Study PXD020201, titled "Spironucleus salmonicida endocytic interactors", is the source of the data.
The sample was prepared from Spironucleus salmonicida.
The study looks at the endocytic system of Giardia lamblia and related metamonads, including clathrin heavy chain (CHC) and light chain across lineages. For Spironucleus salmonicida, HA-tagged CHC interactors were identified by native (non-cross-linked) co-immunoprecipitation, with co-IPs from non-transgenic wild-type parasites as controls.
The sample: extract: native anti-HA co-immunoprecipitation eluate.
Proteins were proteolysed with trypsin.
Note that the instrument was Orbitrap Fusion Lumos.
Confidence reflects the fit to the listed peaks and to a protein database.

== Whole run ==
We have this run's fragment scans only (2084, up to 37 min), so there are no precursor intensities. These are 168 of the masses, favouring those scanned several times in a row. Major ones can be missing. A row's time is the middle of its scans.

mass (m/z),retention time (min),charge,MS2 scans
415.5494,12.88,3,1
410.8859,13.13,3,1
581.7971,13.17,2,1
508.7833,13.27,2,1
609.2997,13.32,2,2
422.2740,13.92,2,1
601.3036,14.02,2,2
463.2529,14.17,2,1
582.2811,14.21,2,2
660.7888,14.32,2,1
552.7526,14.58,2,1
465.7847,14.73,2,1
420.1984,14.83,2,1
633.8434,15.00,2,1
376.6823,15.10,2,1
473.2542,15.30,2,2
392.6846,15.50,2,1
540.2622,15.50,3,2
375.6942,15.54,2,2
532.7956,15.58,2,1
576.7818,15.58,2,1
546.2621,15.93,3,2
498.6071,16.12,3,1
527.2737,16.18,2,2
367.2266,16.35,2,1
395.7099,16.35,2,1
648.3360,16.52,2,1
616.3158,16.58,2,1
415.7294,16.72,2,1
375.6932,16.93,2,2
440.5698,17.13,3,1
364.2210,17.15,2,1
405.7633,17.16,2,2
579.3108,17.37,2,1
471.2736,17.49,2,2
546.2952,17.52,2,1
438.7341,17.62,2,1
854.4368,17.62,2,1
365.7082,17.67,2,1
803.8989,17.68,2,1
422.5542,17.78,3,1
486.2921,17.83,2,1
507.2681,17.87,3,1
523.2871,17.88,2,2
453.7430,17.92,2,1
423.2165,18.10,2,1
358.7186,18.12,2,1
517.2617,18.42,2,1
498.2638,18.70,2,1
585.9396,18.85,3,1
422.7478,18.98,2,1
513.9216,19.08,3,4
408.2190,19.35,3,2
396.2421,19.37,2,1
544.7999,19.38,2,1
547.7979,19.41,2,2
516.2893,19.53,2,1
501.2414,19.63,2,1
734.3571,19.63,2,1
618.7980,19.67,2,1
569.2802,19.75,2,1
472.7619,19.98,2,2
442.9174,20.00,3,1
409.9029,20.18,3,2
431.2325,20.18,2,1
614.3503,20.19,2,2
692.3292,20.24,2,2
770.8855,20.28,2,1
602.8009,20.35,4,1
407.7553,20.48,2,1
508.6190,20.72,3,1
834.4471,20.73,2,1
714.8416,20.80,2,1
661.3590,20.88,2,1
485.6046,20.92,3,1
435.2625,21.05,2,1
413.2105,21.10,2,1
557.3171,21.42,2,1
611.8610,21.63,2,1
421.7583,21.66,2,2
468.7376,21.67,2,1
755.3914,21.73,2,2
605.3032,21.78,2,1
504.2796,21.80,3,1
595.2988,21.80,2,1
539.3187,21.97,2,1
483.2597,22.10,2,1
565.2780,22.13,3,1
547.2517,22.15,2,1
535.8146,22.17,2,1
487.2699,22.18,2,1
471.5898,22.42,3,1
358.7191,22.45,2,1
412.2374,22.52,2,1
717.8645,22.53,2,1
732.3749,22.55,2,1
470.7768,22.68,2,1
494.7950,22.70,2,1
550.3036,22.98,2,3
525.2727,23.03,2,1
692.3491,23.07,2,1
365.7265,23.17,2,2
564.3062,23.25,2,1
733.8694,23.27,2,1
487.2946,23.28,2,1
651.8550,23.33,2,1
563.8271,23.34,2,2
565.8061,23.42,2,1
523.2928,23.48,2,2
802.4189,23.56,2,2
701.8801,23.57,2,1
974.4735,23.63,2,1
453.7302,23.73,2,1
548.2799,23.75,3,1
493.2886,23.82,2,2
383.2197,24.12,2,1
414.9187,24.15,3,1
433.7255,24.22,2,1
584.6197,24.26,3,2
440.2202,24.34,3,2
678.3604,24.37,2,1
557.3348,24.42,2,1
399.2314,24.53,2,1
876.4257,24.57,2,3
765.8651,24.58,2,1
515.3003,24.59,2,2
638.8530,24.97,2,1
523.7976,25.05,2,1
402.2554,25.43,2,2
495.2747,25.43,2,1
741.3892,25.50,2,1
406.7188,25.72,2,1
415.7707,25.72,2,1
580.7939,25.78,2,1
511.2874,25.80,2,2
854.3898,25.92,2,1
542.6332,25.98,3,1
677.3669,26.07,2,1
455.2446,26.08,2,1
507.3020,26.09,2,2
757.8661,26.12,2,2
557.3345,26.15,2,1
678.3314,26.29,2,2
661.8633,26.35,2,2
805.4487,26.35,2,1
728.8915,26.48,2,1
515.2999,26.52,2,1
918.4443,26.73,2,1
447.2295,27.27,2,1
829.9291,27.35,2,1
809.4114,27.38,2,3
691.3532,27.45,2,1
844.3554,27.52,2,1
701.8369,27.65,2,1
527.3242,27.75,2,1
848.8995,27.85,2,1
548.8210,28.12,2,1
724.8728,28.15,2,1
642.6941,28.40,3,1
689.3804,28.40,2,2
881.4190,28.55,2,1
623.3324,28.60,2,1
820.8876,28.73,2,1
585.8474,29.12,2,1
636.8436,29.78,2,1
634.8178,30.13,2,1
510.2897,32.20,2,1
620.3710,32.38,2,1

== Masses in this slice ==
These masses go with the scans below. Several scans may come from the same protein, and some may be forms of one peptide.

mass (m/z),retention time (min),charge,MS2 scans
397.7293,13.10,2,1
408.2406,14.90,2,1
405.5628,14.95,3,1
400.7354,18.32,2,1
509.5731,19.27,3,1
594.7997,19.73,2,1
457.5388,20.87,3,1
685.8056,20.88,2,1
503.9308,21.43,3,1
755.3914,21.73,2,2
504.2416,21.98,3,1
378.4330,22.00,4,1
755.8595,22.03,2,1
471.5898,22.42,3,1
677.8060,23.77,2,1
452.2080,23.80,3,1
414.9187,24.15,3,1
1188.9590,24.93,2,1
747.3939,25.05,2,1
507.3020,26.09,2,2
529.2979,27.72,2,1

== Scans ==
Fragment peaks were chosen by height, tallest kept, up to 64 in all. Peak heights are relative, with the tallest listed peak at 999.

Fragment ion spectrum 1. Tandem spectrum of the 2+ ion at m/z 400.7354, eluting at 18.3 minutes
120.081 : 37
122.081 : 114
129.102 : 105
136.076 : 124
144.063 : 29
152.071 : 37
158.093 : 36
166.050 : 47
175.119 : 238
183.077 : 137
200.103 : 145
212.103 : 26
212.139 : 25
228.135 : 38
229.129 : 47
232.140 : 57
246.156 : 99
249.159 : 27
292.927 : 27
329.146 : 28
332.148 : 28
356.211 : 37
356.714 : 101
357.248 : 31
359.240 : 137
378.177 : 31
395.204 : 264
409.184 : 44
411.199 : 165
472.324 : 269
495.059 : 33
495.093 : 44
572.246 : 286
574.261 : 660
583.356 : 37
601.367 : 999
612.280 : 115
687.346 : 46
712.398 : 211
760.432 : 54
Interpretation: AQELLAR
ID confidence: 0.99
Other possibilities: nothing close
Protein: Uncharacterized protein (SS50377_18679, V6LBK3)
Annotated peaks: 175.119 is y1, 246.156 is y2, 359.240 is y3, 472.324 is y4, 601.367 is y5, 200.103 is b2, 329.146 is b3, 158.093 is y1-NH3, 229.129 is y2-NH3, 583.356 is y5-H2O, 712.398 is y6-NH3, 356.211 is y6-H2O++, 183.077 is b2-NH3

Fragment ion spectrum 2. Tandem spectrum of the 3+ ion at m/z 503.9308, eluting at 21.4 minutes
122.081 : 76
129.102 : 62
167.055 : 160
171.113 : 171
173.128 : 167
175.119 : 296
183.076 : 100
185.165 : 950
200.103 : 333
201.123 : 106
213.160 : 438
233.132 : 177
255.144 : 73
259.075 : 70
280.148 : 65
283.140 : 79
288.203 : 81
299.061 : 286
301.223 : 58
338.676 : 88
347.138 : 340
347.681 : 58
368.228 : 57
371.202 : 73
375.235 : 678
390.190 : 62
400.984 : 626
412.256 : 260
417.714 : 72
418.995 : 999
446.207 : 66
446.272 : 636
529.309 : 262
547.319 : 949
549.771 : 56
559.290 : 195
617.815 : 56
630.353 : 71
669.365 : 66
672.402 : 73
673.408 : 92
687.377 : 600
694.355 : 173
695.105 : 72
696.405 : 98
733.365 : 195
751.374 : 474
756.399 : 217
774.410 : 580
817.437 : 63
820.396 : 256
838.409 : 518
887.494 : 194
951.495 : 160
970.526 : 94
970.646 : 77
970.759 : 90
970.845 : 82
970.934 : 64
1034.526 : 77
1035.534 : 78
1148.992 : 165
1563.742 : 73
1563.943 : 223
Interpretation: IVAQM[Oxidation]ISGM[Oxidation]TASLR
ID confidence: 0.99
Other possibilities: nothing close
Protein: Tubulin alpha chain (SS50377_14721, V6LKH9)
Annotated peaks: 175.119 is y1, 288.203 is y2, 375.235 is y3, 446.272 is y4, 547.319 is y5, 694.355 is y6, 347.681 is y6++, 751.374 is y7, 838.409 is y8, 951.495 is y9, 549.771 is y10++, 213.160 is b2, 412.256 is b4, 559.290 is b5, 529.309 is y5-H2O, 630.353 is y6-CH4SO, 338.676 is y6-H2O++, 687.377 is y7-CH4SO, 733.365 is y7-H2O, 774.410 is y8-CH4SO, 820.396 is y8-H2O, 887.494 is y9-CH4SO, 1034.526 is y10-CH4SO, 185.165 is a2, 171.113 is internal VA, 173.128 is internal IS-CO, 200.103 is internal AQ, 201.123 is internal IS, 347.138 is internal AQM[Oxidation], 446.207 is internal VAQM[Oxidation], 1035.534 is y10-CH4SO isotope

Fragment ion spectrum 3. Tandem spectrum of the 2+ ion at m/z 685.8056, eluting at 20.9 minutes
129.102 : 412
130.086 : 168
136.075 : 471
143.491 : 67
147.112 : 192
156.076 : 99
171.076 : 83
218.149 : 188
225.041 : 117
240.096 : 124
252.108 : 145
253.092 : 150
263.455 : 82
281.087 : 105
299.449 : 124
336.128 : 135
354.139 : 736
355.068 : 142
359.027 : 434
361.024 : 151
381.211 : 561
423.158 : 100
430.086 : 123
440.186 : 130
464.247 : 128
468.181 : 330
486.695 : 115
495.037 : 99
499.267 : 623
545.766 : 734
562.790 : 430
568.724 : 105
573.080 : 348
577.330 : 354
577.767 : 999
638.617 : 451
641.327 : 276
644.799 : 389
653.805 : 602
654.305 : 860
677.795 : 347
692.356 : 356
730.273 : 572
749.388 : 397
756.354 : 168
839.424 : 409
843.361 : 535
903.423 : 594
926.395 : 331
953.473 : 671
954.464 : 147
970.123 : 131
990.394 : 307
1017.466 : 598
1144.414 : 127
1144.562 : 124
Interpretation: TDHNFDLM[Oxidation]YAK
ID confidence: 0.99
Other possibilities: nothing close
Protein: Tubulin alpha chain (SS50377_14721, V6LKH9)
Annotated peaks: 147.112 is y1, 218.149 is y2, 381.211 is y3, 641.327 is y5, 756.354 is y6, 903.423 is y7, 1017.466 is y8, 577.767 is y9++, 354.139 is b3, 468.181 is b4, 730.273 is b6, 843.361 is b7, 990.394 is b8, 129.102 is y1-H2O, 130.086 is y1-NH3, 464.247 is y4-CH4SO, 577.330 is y5-CH4SO, 692.356 is y6-CH4SO, 839.424 is y7-CH4SO, 953.473 is y8-CH4SO, 545.766 is y9-CH4SO++, 336.128 is b3-H2O, 926.395 is b8-CH4SO, 486.695 is b8-H2O++, 568.724 is b9-NH3++, 440.186 is a4, 653.805 is precursor-CH4SO++, 136.075 is immonium Y, 654.305 is precursor-CH4SO++ isotope

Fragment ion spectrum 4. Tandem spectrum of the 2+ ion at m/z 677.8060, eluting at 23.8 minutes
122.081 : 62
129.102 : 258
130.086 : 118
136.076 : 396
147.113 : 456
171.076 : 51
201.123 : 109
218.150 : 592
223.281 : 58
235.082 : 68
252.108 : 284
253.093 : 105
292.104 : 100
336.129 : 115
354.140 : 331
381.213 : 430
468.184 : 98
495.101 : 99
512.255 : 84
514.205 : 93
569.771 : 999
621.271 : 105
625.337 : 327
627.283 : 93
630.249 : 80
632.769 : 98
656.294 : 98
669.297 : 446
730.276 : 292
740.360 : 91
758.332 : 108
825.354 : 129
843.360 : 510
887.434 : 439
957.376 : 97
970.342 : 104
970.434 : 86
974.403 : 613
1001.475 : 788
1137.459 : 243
Compared with scan 3, this peptide measures about 16.00 Da lighter. The peaks in common include that scan's b3, b4, b6, b7, y1, y2 and y3. Shifted by that mass: scan 3's b8 to 974.403, y5 to 625.337, y6 to 740.360, y7 to 887.434, y8 to 1001.475.
Interpretation: TDHNFDLMYAK
ID confidence: 0.99
Other possibilities: nothing close
Protein: Tubulin alpha chain (SS50377_14721, V6LKH9)
Annotated peaks: 147.113 is y1, 218.150 is y2, 381.213 is y3, 512.255 is y4, 625.337 is y5, 740.360 is y6, 887.434 is y7, 1001.475 is y8, 569.771 is y9++, 627.283 is y10++, 354.140 is b3, 468.184 is b4, 730.276 is b6, 843.360 is b7, 974.403 is b8, 1137.459 is b9, 129.102 is y1-H2O, 130.086 is y1-NH3, 201.123 is y2-NH3, 336.129 is b3-H2O, 825.354 is b7-H2O, 957.376 is b8-NH3, 669.297 is precursor-NH3++, 252.108 is internal HN, 253.093 is internal DH, 514.205 is internal DHNF, 136.076 is immonium Y

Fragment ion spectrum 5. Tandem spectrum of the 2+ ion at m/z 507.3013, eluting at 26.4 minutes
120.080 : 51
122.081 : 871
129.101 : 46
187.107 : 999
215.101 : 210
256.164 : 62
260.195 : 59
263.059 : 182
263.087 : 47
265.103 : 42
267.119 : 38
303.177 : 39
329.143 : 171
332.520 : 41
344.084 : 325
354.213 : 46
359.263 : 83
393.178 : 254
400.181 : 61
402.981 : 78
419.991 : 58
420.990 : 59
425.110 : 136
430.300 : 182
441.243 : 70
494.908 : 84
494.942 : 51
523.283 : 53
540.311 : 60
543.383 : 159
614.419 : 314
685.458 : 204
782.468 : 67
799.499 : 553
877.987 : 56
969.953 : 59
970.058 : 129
Interpretation: DVNAAIAVIK
ID confidence: 0.99
Other possibilities: nothing close
Protein: Tubulin alpha chain (SS50377_14721, V6LKH9)
Annotated peaks: 260.195 is y2, 359.263 is y3, 430.300 is y4, 543.383 is y5, 614.419 is y6, 685.458 is y7, 799.499 is y8, 215.101 is b2, 329.143 is b3, 400.181 is b4, 129.101 is y1-H2O, 782.468 is y8-NH3, 187.107 is a2, 256.164 is internal AAI

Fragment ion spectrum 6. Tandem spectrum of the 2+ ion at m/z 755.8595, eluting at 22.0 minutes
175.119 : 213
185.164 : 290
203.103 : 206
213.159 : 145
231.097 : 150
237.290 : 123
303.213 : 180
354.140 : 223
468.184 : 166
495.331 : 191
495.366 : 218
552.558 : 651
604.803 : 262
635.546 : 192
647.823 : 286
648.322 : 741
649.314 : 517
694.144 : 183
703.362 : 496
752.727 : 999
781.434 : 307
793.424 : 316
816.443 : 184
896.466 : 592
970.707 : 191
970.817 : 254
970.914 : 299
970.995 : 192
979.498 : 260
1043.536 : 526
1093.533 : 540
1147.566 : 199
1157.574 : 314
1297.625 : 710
Compared with scan 4, the neutral mass is about 156.11 Da heavier. Shared peaks include that scan's b3 and b4. Moved by the same mass: scan 4's y1 to 303.213 (y2 here), y5 to 781.434 (y6 here), y6 to 896.466 (y7 here), y7 to 1043.536 (y8 here), y8 to 1157.574 (y9 here).
Interpretation: TDHNFDLMYAKR
ID confidence: 0.99
Other possibilities: nothing close
Protein: Tubulin alpha chain (SS50377_14721, V6LKH9)
Annotated peaks: 175.119 is y1, 303.213 is y2, 781.434 is y6, 896.466 is y7, 1043.536 is y8, 1157.574 is y9, 647.823 is y10++, 354.140 is b3, 468.184 is b4

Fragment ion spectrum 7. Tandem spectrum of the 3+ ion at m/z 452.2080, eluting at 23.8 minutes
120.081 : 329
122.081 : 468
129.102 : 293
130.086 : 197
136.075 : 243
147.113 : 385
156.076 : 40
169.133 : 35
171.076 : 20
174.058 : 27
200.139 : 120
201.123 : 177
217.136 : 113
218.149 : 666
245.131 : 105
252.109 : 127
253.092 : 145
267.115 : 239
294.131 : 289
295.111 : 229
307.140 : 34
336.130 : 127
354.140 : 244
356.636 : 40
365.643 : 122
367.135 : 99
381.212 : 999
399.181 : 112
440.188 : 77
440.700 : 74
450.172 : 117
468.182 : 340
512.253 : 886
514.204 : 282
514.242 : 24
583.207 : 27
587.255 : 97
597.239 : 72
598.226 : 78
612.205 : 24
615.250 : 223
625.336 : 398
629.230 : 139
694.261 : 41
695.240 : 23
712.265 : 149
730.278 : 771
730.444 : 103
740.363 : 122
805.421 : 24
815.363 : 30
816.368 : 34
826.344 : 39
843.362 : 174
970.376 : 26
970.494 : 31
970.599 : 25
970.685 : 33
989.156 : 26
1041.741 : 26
Same neutral mass as scan 4, at another charge and at about the same time. The peaks in common include that scan's b6, b7, y1, y2, y3, y4, y5 and y6.
Interpretation: TDHNFDLMYAK
ID confidence: 0.99
Other possibilities: nothing close
Protein: Tubulin alpha chain (SS50377_14721, V6LKH9)
Annotated peaks: 147.113 is y1, 218.149 is y2, 381.212 is y3, 512.253 is y4, 625.336 is y5, 740.363 is y6, 354.140 is b3, 468.182 is b4, 615.250 is b5, 730.278 is b6, 365.643 is b6++, 843.362 is b7, 129.102 is y1-H2O, 130.086 is y1-NH3, 200.139 is y2-H2O, 201.123 is y2-NH3, 336.130 is b3-H2O, 450.172 is b4-H2O, 597.239 is b5-H2O, 598.226 is b5-NH3, 712.265 is b6-H2O, 356.636 is b6-H2O++, 440.188 is a4, 587.255 is a5, 815.363 is a7, 217.136 is internal LM-CO, 245.131 is internal LM, 252.109 is internal HN, 253.092 is internal DH, 267.115 is internal MY-CO, 295.111 is internal MY, 367.135 is internal DHN, 514.204 is internal DHNF, 120.081 is immonium F, 136.075 is immonium Y

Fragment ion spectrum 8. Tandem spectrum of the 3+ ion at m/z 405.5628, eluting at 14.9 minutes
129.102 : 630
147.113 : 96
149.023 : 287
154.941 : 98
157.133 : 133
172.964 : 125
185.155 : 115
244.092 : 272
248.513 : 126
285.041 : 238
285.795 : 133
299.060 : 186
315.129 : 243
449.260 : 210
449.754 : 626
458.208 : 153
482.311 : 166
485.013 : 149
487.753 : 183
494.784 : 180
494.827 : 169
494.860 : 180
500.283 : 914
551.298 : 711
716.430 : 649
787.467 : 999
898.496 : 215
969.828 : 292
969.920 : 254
Interpretation: no reliable match

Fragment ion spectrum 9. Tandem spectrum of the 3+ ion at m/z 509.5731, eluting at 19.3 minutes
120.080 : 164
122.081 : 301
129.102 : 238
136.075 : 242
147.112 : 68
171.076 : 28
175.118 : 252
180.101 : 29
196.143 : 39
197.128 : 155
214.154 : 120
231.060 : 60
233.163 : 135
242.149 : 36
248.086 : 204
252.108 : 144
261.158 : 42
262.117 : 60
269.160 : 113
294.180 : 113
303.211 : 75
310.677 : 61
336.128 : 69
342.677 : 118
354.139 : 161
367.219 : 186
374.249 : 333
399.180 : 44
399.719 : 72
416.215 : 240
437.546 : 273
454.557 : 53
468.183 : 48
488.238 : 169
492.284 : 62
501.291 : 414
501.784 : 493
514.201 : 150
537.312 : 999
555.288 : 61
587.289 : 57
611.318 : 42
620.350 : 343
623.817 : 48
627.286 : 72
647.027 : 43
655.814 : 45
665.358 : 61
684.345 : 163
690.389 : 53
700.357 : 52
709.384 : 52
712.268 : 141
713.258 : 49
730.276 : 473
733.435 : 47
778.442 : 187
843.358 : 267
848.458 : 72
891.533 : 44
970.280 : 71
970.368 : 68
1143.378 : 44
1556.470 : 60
Relative to scan 6, the neutral mass is about 15.99 Da heavier. Shared peaks include that scan's b3, b4, y1 and y2. Moved by the same mass, divided by the ion's charge: that scan's y10++ to 655.814.
Interpretation: TDHNFDLM[Oxidation]YAKR
ID confidence: 0.99
Other possibilities: nothing close
Protein: Tubulin alpha chain (SS50377_14721, V6LKH9)
Annotated peaks: 175.118 is y1, 303.211 is y2, 374.249 is y3, 537.312 is y4, 269.160 is y4++, 684.345 is y5, 342.677 is y5++, 587.289 is y9++, 655.814 is y10++, 437.546 is y10+++, 354.139 is b3, 468.183 is b4, 730.276 is b6, 843.358 is b7, 620.350 is y5-CH4SO, 310.677 is y5-CH4SO++, 733.435 is y6-CH4SO, 848.458 is y7-CH4SO, 555.288 is y9-CH4SO++, 623.817 is y10-CH4SO++, 336.128 is b3-H2O, 712.268 is b6-H2O, 488.238 is precursor-CH4SO+++, 252.108 is internal HN, 262.117 is internal NF, 514.201 is internal DHNF, 120.080 is immonium F, 136.075 is immonium Y

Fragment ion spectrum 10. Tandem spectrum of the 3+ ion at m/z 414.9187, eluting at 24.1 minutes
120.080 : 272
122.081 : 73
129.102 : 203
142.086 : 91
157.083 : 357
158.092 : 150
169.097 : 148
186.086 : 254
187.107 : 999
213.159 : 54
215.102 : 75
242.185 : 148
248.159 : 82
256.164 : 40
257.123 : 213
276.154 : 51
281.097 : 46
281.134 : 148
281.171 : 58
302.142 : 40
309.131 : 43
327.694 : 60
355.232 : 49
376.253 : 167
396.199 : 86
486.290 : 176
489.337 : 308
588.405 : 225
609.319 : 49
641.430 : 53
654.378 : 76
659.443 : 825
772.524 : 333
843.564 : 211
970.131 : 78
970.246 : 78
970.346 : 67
Compared with scan 5, this peptide measures about 229.15 Da heavier. The peaks in common include scan 5's b2. Moved by the same mass: scan 5's y2 to 489.337 (y4 here), y3 to 588.405 (y5 here), y4 to 659.443 (y6 here), y5 to 772.524 (y7 here), y6 to 843.564 (y8 here).
Interpretation: DVNAAIAVIKTK
ID confidence: 0.99
Other possibilities: nothing close
Protein: Tubulin alpha chain (SS50377_14721, V6LKH9)
Annotated peaks: 248.159 is y2, 376.253 is y3, 489.337 is y4, 588.405 is y5, 659.443 is y6, 772.524 is y7, 843.564 is y8, 215.102 is b2, 129.102 is y1-H2O, 641.430 is y6-H2O, 187.107 is a2, 158.092 is internal NA-CO, 186.086 is internal NA, 213.159 is internal VI, 242.185 is internal IK, 256.164 is internal AAI, 257.123 is internal NAA, 355.232 is internal AIAV

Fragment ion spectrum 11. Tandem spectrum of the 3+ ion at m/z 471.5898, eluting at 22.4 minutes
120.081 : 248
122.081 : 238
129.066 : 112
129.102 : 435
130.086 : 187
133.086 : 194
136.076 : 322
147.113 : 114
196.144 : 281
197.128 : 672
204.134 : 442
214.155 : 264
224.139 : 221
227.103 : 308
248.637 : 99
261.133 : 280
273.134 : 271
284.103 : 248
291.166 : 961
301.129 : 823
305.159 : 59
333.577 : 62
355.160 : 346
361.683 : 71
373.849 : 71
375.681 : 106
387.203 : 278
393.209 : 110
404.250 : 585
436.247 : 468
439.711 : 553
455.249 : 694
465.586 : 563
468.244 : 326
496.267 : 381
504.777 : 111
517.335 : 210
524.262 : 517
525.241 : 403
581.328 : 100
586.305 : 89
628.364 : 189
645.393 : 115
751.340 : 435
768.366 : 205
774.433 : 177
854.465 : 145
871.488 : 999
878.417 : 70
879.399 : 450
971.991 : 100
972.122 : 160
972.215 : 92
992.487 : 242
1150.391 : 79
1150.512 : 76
Interpretation: QIYHPEQLISGK
ID confidence: 0.99
Other possibilities: nothing close
Protein: Tubulin alpha chain (SS50377_14721, V6LKH9)
Annotated peaks: 147.113 is y1, 204.134 is y2, 291.166 is y3, 404.250 is y4, 517.335 is y5, 645.393 is y6, 774.433 is y7, 871.488 is y8, 436.247 is y8++, 504.777 is y9++, 586.305 is y10++, 768.366 is b6, 129.102 is y1-H2O, 130.086 is y1-NH3, 628.364 is y6-NH3, 854.465 is y8-NH3, 496.267 is y9-NH3++, 224.139 is b2-H2O, 387.203 is b3-H2O, 524.262 is b4-H2O, 525.241 is b4-NH3, 751.340 is b6-NH3, 375.681 is b6-H2O++, 878.417 is b7-H2O, 879.399 is b7-NH3, 439.711 is b7-H2O++, 992.487 is b8-NH3, 214.155 is a2, 465.586 is precursor-H2O+++, 227.103 is internal PE, 273.134 is internal YH-CO, 301.129 is internal YH, 355.160 is internal PEQ, 468.244 is internal PEQL, 581.328 is internal PEQLI, 136.076 is immonium Y

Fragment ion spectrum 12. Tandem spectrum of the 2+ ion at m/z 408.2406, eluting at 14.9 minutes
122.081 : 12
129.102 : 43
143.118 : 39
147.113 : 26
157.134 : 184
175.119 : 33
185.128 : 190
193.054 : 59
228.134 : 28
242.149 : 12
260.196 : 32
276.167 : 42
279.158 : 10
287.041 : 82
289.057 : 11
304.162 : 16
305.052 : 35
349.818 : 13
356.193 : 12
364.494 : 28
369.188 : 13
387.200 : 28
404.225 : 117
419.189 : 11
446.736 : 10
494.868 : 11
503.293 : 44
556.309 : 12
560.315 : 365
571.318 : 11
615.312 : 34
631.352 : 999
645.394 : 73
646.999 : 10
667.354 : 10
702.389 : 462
Interpretation: LAAGVQTR
ID confidence: 0.99
Other possibilities: nothing close
Protein: Uncharacterized protein (SS50377_16568, V6LGU9)
Annotated peaks: 175.119 is y1, 276.167 is y2, 404.225 is y3, 503.293 is y4, 560.315 is y5, 631.352 is y6, 702.389 is y7, 185.128 is b2, 387.200 is y3-NH3, 157.134 is a2, 228.134 is internal VQ, 356.193 is internal AGVQ

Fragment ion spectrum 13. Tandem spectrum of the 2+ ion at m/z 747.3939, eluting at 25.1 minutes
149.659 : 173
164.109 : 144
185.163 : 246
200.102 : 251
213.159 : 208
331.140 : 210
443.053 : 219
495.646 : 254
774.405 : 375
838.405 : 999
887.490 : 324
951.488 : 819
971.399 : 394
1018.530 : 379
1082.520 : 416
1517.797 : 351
Against scan 2, this peptide measures about 16.00 Da lighter. Recurring here: that scan's b2, y8 and y9.
Interpretation: IVAQMISGM[Oxidation]TASLR
ID confidence: 0.90
Other possibilities: nothing close
Protein: Tubulin alpha chain (SS50377_14721, V6LKH9)
Annotated peaks: 838.405 is y8, 951.488 is y9, 1082.520 is y10, 213.159 is b2, 774.405 is y8-CH4SO, 887.490 is y9-CH4SO, 1018.530 is y10-CH4SO, 185.163 is a2, 200.102 is internal AQ

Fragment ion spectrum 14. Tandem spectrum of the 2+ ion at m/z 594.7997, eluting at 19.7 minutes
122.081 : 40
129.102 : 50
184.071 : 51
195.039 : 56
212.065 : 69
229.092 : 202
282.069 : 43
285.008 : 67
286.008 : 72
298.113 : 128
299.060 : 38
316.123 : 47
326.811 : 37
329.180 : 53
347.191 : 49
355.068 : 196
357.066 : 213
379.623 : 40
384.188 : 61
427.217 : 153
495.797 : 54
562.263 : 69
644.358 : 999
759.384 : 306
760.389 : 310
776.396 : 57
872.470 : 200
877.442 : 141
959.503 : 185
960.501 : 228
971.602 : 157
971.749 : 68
Interpretation: NNSLDPSLEAK at M+1
ID confidence: 0.99
Other possibilities: nothing close
Protein: Glycogen [starch] synthase (SS50377_12697, V6LU30)
Annotated peaks: 347.191 is y3, 644.358 is y6, 759.384 is y7, 872.470 is y8, 959.503 is y9, 229.092 is b2, 316.123 is b3, 129.102 is y1-H2O, 329.180 is y3-H2O, 212.065 is b2-NH3, 298.113 is b3-H2O, 427.217 is internal PSLE, 760.389 is y7 isotope, 960.501 is y9 isotope

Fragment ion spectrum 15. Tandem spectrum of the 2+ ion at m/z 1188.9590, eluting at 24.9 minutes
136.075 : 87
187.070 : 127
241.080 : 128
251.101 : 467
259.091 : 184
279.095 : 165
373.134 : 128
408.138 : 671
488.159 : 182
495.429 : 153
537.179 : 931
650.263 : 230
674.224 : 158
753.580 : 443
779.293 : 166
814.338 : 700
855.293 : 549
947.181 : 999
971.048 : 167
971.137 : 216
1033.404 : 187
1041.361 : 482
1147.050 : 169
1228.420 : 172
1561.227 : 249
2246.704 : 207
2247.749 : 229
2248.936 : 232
Interpretation: DYEEIGQDTVADGEGEGGEEDY
ID confidence: 0.90
Other possibilities: nothing close
Protein: Tubulin alpha chain (SS50377_14721, V6LKH9)
Annotated peaks: 855.293 is y8, 1041.361 is y10, 279.095 is b2, 408.138 is b3, 537.179 is b4, 650.263 is b5, 1033.404 is b9-H2O, 251.101 is a2, 187.070 is internal AD, 241.080 is internal EE-H2O, 259.091 is internal EE, 373.134 is internal ADGE, 136.075 is immonium Y

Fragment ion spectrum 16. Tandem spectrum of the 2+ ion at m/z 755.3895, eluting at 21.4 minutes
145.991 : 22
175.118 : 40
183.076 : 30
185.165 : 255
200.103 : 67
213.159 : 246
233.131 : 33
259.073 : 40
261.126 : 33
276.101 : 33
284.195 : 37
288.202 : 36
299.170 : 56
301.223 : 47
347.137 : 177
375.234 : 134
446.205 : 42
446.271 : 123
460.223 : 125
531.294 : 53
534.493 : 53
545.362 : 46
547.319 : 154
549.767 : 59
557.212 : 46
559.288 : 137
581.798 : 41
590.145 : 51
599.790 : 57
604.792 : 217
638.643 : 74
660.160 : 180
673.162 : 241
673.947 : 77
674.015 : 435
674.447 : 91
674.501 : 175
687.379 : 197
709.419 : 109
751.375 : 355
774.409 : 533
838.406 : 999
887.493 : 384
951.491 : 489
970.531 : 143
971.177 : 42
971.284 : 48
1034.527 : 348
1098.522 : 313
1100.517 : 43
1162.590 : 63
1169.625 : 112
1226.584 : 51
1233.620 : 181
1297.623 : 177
The same neutral mass as scan 2, at another charge and at about the same time. Recurring here: that scan's y2, y3, y4, y5, y7, y8, y9 and y10++.
Interpretation: IVAQM[Oxidation]ISGM[Oxidation]TASLR
ID confidence: 0.99
Other possibilities: nothing close
Protein: Tubulin alpha chain (SS50377_14721, V6LKH9)
Annotated peaks: 175.118 is y1, 288.202 is y2, 375.234 is y3, 446.271 is y4, 547.319 is y5, 751.375 is y7, 838.406 is y8, 951.491 is y9, 1098.522 is y10, 549.767 is y10++, 1226.584 is y11, 1297.623 is y12, 213.159 is b2, 284.195 is b3, 559.288 is b5, 687.379 is y7-CH4SO, 774.409 is y8-CH4SO, 887.493 is y9-CH4SO, 1034.527 is y10-CH4SO, 1162.590 is y11-CH4SO, 604.792 is y11-H2O++, 1233.620 is y12-CH4SO, 185.165 is a2, 531.294 is a5, 200.103 is internal AQ, 233.131 is internal M[Oxidation]I-CO, 261.126 is internal M[Oxidation]I, 276.101 is internal QM[Oxidation], 299.170 is internal VAQ, 347.137 is internal AQM[Oxidation], 446.205 is internal VAQM[Oxidation], 460.223 is internal AQM[Oxidation]I

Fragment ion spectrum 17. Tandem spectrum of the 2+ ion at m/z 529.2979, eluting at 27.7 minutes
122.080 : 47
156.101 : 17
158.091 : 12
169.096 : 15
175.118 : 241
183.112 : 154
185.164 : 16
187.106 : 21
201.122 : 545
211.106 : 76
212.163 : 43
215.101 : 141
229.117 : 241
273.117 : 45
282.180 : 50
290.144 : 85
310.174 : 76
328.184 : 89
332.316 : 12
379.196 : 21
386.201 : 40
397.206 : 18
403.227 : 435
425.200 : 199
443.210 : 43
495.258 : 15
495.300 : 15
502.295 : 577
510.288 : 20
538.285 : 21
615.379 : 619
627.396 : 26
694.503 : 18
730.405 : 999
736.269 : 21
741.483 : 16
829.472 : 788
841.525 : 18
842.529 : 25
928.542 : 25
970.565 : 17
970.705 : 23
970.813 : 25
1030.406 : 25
Interpretation: EVVDLVLDR
ID confidence: 0.99
Other possibilities: nothing close
Protein: Tubulin alpha chain (SS50377_14721, V6LKH9)
Annotated peaks: 175.118 is y1, 290.144 is y2, 403.227 is y3, 502.295 is y4, 615.379 is y5, 730.405 is y6, 829.472 is y7, 928.542 is y8, 229.117 is b2, 328.184 is b3, 443.210 is b4, 158.091 is y1-NH3, 273.117 is y2-NH3, 386.201 is y3-NH3, 211.106 is b2-H2O, 310.174 is b3-H2O, 425.200 is b4-H2O, 538.285 is b5-H2O, 201.122 is a2, 187.106 is internal VD-CO, 215.101 is internal VD

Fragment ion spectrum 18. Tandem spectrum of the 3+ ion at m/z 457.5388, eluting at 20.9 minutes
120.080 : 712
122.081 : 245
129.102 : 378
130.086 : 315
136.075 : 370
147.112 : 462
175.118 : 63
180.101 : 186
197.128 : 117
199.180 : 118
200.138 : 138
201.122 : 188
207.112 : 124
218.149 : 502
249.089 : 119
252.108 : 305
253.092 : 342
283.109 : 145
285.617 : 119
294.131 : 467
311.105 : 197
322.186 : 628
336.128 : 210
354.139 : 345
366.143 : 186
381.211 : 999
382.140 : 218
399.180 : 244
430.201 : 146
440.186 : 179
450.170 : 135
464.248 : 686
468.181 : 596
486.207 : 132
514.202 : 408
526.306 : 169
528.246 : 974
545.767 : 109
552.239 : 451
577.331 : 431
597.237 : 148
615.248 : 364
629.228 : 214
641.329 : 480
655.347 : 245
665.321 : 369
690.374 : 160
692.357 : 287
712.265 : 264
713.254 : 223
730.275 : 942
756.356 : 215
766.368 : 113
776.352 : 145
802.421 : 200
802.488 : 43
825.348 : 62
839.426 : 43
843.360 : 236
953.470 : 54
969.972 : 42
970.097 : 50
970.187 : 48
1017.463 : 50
The same neutral mass as scan 3, at another charge and at about the same time. Recurring here: that scan's b6, b7, y1, y2, y3, y5, y6 and y8.
Interpretation: TDHNFDLM[Oxidation]YAK
ID confidence: 0.99
Other possibilities: nothing close
Protein: Tubulin alpha chain (SS50377_14721, V6LKH9)
Annotated peaks: 147.112 is y1, 218.149 is y2, 381.211 is y3, 528.246 is y4, 641.329 is y5, 756.356 is y6, 1017.463 is y8, 354.139 is b3, 468.181 is b4, 615.248 is b5, 730.275 is b6, 843.360 is b7, 129.102 is y1-H2O, 130.086 is y1-NH3, 200.138 is y2-H2O, 201.122 is y2-NH3, 464.248 is y4-CH4SO, 577.331 is y5-CH4SO, 692.357 is y6-CH4SO, 839.426 is y7-CH4SO, 953.470 is y8-CH4SO, 336.128 is b3-H2O, 450.170 is b4-H2O, 597.237 is b5-H2O, 712.265 is b6-H2O, 713.254 is b6-NH3, 825.348 is b7-H2O, 440.186 is a4, 252.108 is internal HN, 253.092 is internal DH, 283.109 is internal M[Oxidation]Y-CO, 311.105 is internal M[Oxidation]Y, 382.140 is internal M[Oxidation]YA, 514.202 is internal DHNF, 120.080 is immonium F, 136.075 is immonium Y

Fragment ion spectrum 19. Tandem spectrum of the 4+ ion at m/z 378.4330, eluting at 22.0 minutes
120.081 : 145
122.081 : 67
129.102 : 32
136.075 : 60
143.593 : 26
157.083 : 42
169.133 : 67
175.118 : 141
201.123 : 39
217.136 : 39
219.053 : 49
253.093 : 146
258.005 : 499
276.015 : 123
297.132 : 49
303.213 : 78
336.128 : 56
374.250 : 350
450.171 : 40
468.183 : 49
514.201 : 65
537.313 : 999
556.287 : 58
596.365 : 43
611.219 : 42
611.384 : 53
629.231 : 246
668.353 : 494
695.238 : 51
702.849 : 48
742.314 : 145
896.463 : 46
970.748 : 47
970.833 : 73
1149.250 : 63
Same neutral mass as scan 6, at another charge and at about the same time. Recurring here: that scan's b4, y1, y2 and y7.
Interpretation: TDHNFDLMYAKR
ID confidence: 0.99
Other possibilities: nothing close
Protein: Tubulin alpha chain (SS50377_14721, V6LKH9)
Annotated peaks: 175.118 is y1, 303.213 is y2, 374.250 is y3, 537.313 is y4, 668.353 is y5, 896.463 is y7, 468.183 is b4, 336.128 is b3-H2O, 450.171 is b4-H2O, 253.093 is internal DH, 514.201 is internal DHNF, 120.081 is immonium F, 136.075 is immonium Y

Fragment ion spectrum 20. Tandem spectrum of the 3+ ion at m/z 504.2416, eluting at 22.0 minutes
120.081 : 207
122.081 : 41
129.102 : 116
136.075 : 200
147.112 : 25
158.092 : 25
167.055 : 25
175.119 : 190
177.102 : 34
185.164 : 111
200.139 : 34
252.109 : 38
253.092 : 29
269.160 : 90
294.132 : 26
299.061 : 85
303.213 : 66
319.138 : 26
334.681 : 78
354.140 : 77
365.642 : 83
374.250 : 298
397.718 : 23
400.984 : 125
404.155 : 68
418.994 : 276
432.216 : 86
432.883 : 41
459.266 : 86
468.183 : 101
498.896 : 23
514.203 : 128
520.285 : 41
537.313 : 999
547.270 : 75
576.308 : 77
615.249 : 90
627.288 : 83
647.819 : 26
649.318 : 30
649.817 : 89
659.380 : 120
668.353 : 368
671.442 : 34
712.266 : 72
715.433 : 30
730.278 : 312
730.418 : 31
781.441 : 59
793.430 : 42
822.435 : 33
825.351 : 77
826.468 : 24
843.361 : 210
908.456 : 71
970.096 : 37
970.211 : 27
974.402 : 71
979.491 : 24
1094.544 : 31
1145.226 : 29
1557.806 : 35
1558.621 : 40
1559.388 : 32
Same neutral mass as scan 19, at another charge and at about the same time. Shared peaks include that scan's b4, y1, y2, y3, y4 and y5.
Interpretation: TDHNFDLMYAKR
ID confidence: 0.99
Other possibilities: nothing close
Protein: Tubulin alpha chain (SS50377_14721, V6LKH9)
Annotated peaks: 175.119 is y1, 303.213 is y2, 374.250 is y3, 537.313 is y4, 269.160 is y4++, 668.353 is y5, 334.681 is y5++, 781.441 is y6, 647.819 is y10++, 432.216 is y10+++, 354.140 is b3, 468.183 is b4, 615.249 is b5, 730.278 is b6, 365.642 is b6++, 843.361 is b7, 974.402 is b8, 158.092 is y1-NH3, 520.285 is y4-NH3, 712.266 is b6-H2O, 825.351 is b7-H2O, 200.139 is internal AK, 252.109 is internal HN, 253.092 is internal DH, 514.203 is internal DHNF, 120.081 is immonium F, 136.075 is immonium Y

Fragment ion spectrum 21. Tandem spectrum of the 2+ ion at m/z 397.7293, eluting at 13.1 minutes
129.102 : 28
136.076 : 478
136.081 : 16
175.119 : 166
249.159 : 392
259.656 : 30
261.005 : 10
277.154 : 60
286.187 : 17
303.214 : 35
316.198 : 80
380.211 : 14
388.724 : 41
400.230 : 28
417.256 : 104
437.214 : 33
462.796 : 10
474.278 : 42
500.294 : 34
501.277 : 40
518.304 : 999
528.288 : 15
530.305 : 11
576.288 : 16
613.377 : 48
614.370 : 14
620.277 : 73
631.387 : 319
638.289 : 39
Interpretation: no peptide assigned

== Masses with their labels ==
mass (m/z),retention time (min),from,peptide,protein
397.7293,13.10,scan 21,unassigned,-
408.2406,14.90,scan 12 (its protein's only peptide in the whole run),LAAGVQTR,Uncharacterized protein (V6LGU9) (rests on one peptide)
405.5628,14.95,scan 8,unassigned,-
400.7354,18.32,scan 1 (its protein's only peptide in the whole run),AQELLAR,Uncharacterized protein (V6LBK3) (rests on one peptide)
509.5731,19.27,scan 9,TDHNFDLM[Oxidation]YAKR,Tubulin alpha chain (V6LKH9)
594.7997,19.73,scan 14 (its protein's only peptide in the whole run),NNSLDPSLEAK at M+1,Glycogen [starch] synthase (V6LU30) (rests on one peptide)
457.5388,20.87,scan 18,TDHNFDLM[Oxidation]YAK,Tubulin alpha chain (V6LKH9)
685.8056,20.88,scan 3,TDHNFDLM[Oxidation]YAK,Tubulin alpha chain (V6LKH9)
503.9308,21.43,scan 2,IVAQM[Oxidation]ISGM[Oxidation]TASLR,Tubulin alpha chain (V6LKH9)
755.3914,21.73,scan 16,IVAQM[Oxidation]ISGM[Oxidation]TASLR,Tubulin alpha chain (V6LKH9)
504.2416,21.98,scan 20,TDHNFDLMYAKR,Tubulin alpha chain (V6LKH9)
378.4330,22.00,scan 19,TDHNFDLMYAKR,Tubulin alpha chain (V6LKH9)
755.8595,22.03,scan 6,TDHNFDLMYAKR,Tubulin alpha chain (V6LKH9)
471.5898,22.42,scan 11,QIYHPEQLISGK,Tubulin alpha chain (V6LKH9)
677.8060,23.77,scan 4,TDHNFDLMYAK,Tubulin alpha chain (V6LKH9)
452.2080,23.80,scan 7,TDHNFDLMYAK,Tubulin alpha chain (V6LKH9)
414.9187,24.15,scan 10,DVNAAIAVIKTK,Tubulin alpha chain (V6LKH9)
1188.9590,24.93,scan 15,DYEEIGQDTVADGEGEGGEEDY,Tubulin alpha chain (V6LKH9)
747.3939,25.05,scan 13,IVAQMISGM[Oxidation]TASLR,Tubulin alpha chain (V6LKH9)
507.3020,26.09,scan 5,DVNAAIAVIK,Tubulin alpha chain (V6LKH9)
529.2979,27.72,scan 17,EVVDLVLDR,Tubulin alpha chain (V6LKH9)

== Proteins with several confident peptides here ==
- Scans 2, 3, 4, 5, 6, 7, 9, 10, 11, 13, 15, 16, 17, 18, 19 and 20: 8 peptides of Tubulin alpha chain (SS50377_14721, V6LKH9). These scans cover residues 85-96, 113-121, 230-243, 327-338, 391-402 and 431-452 of its 452 residues.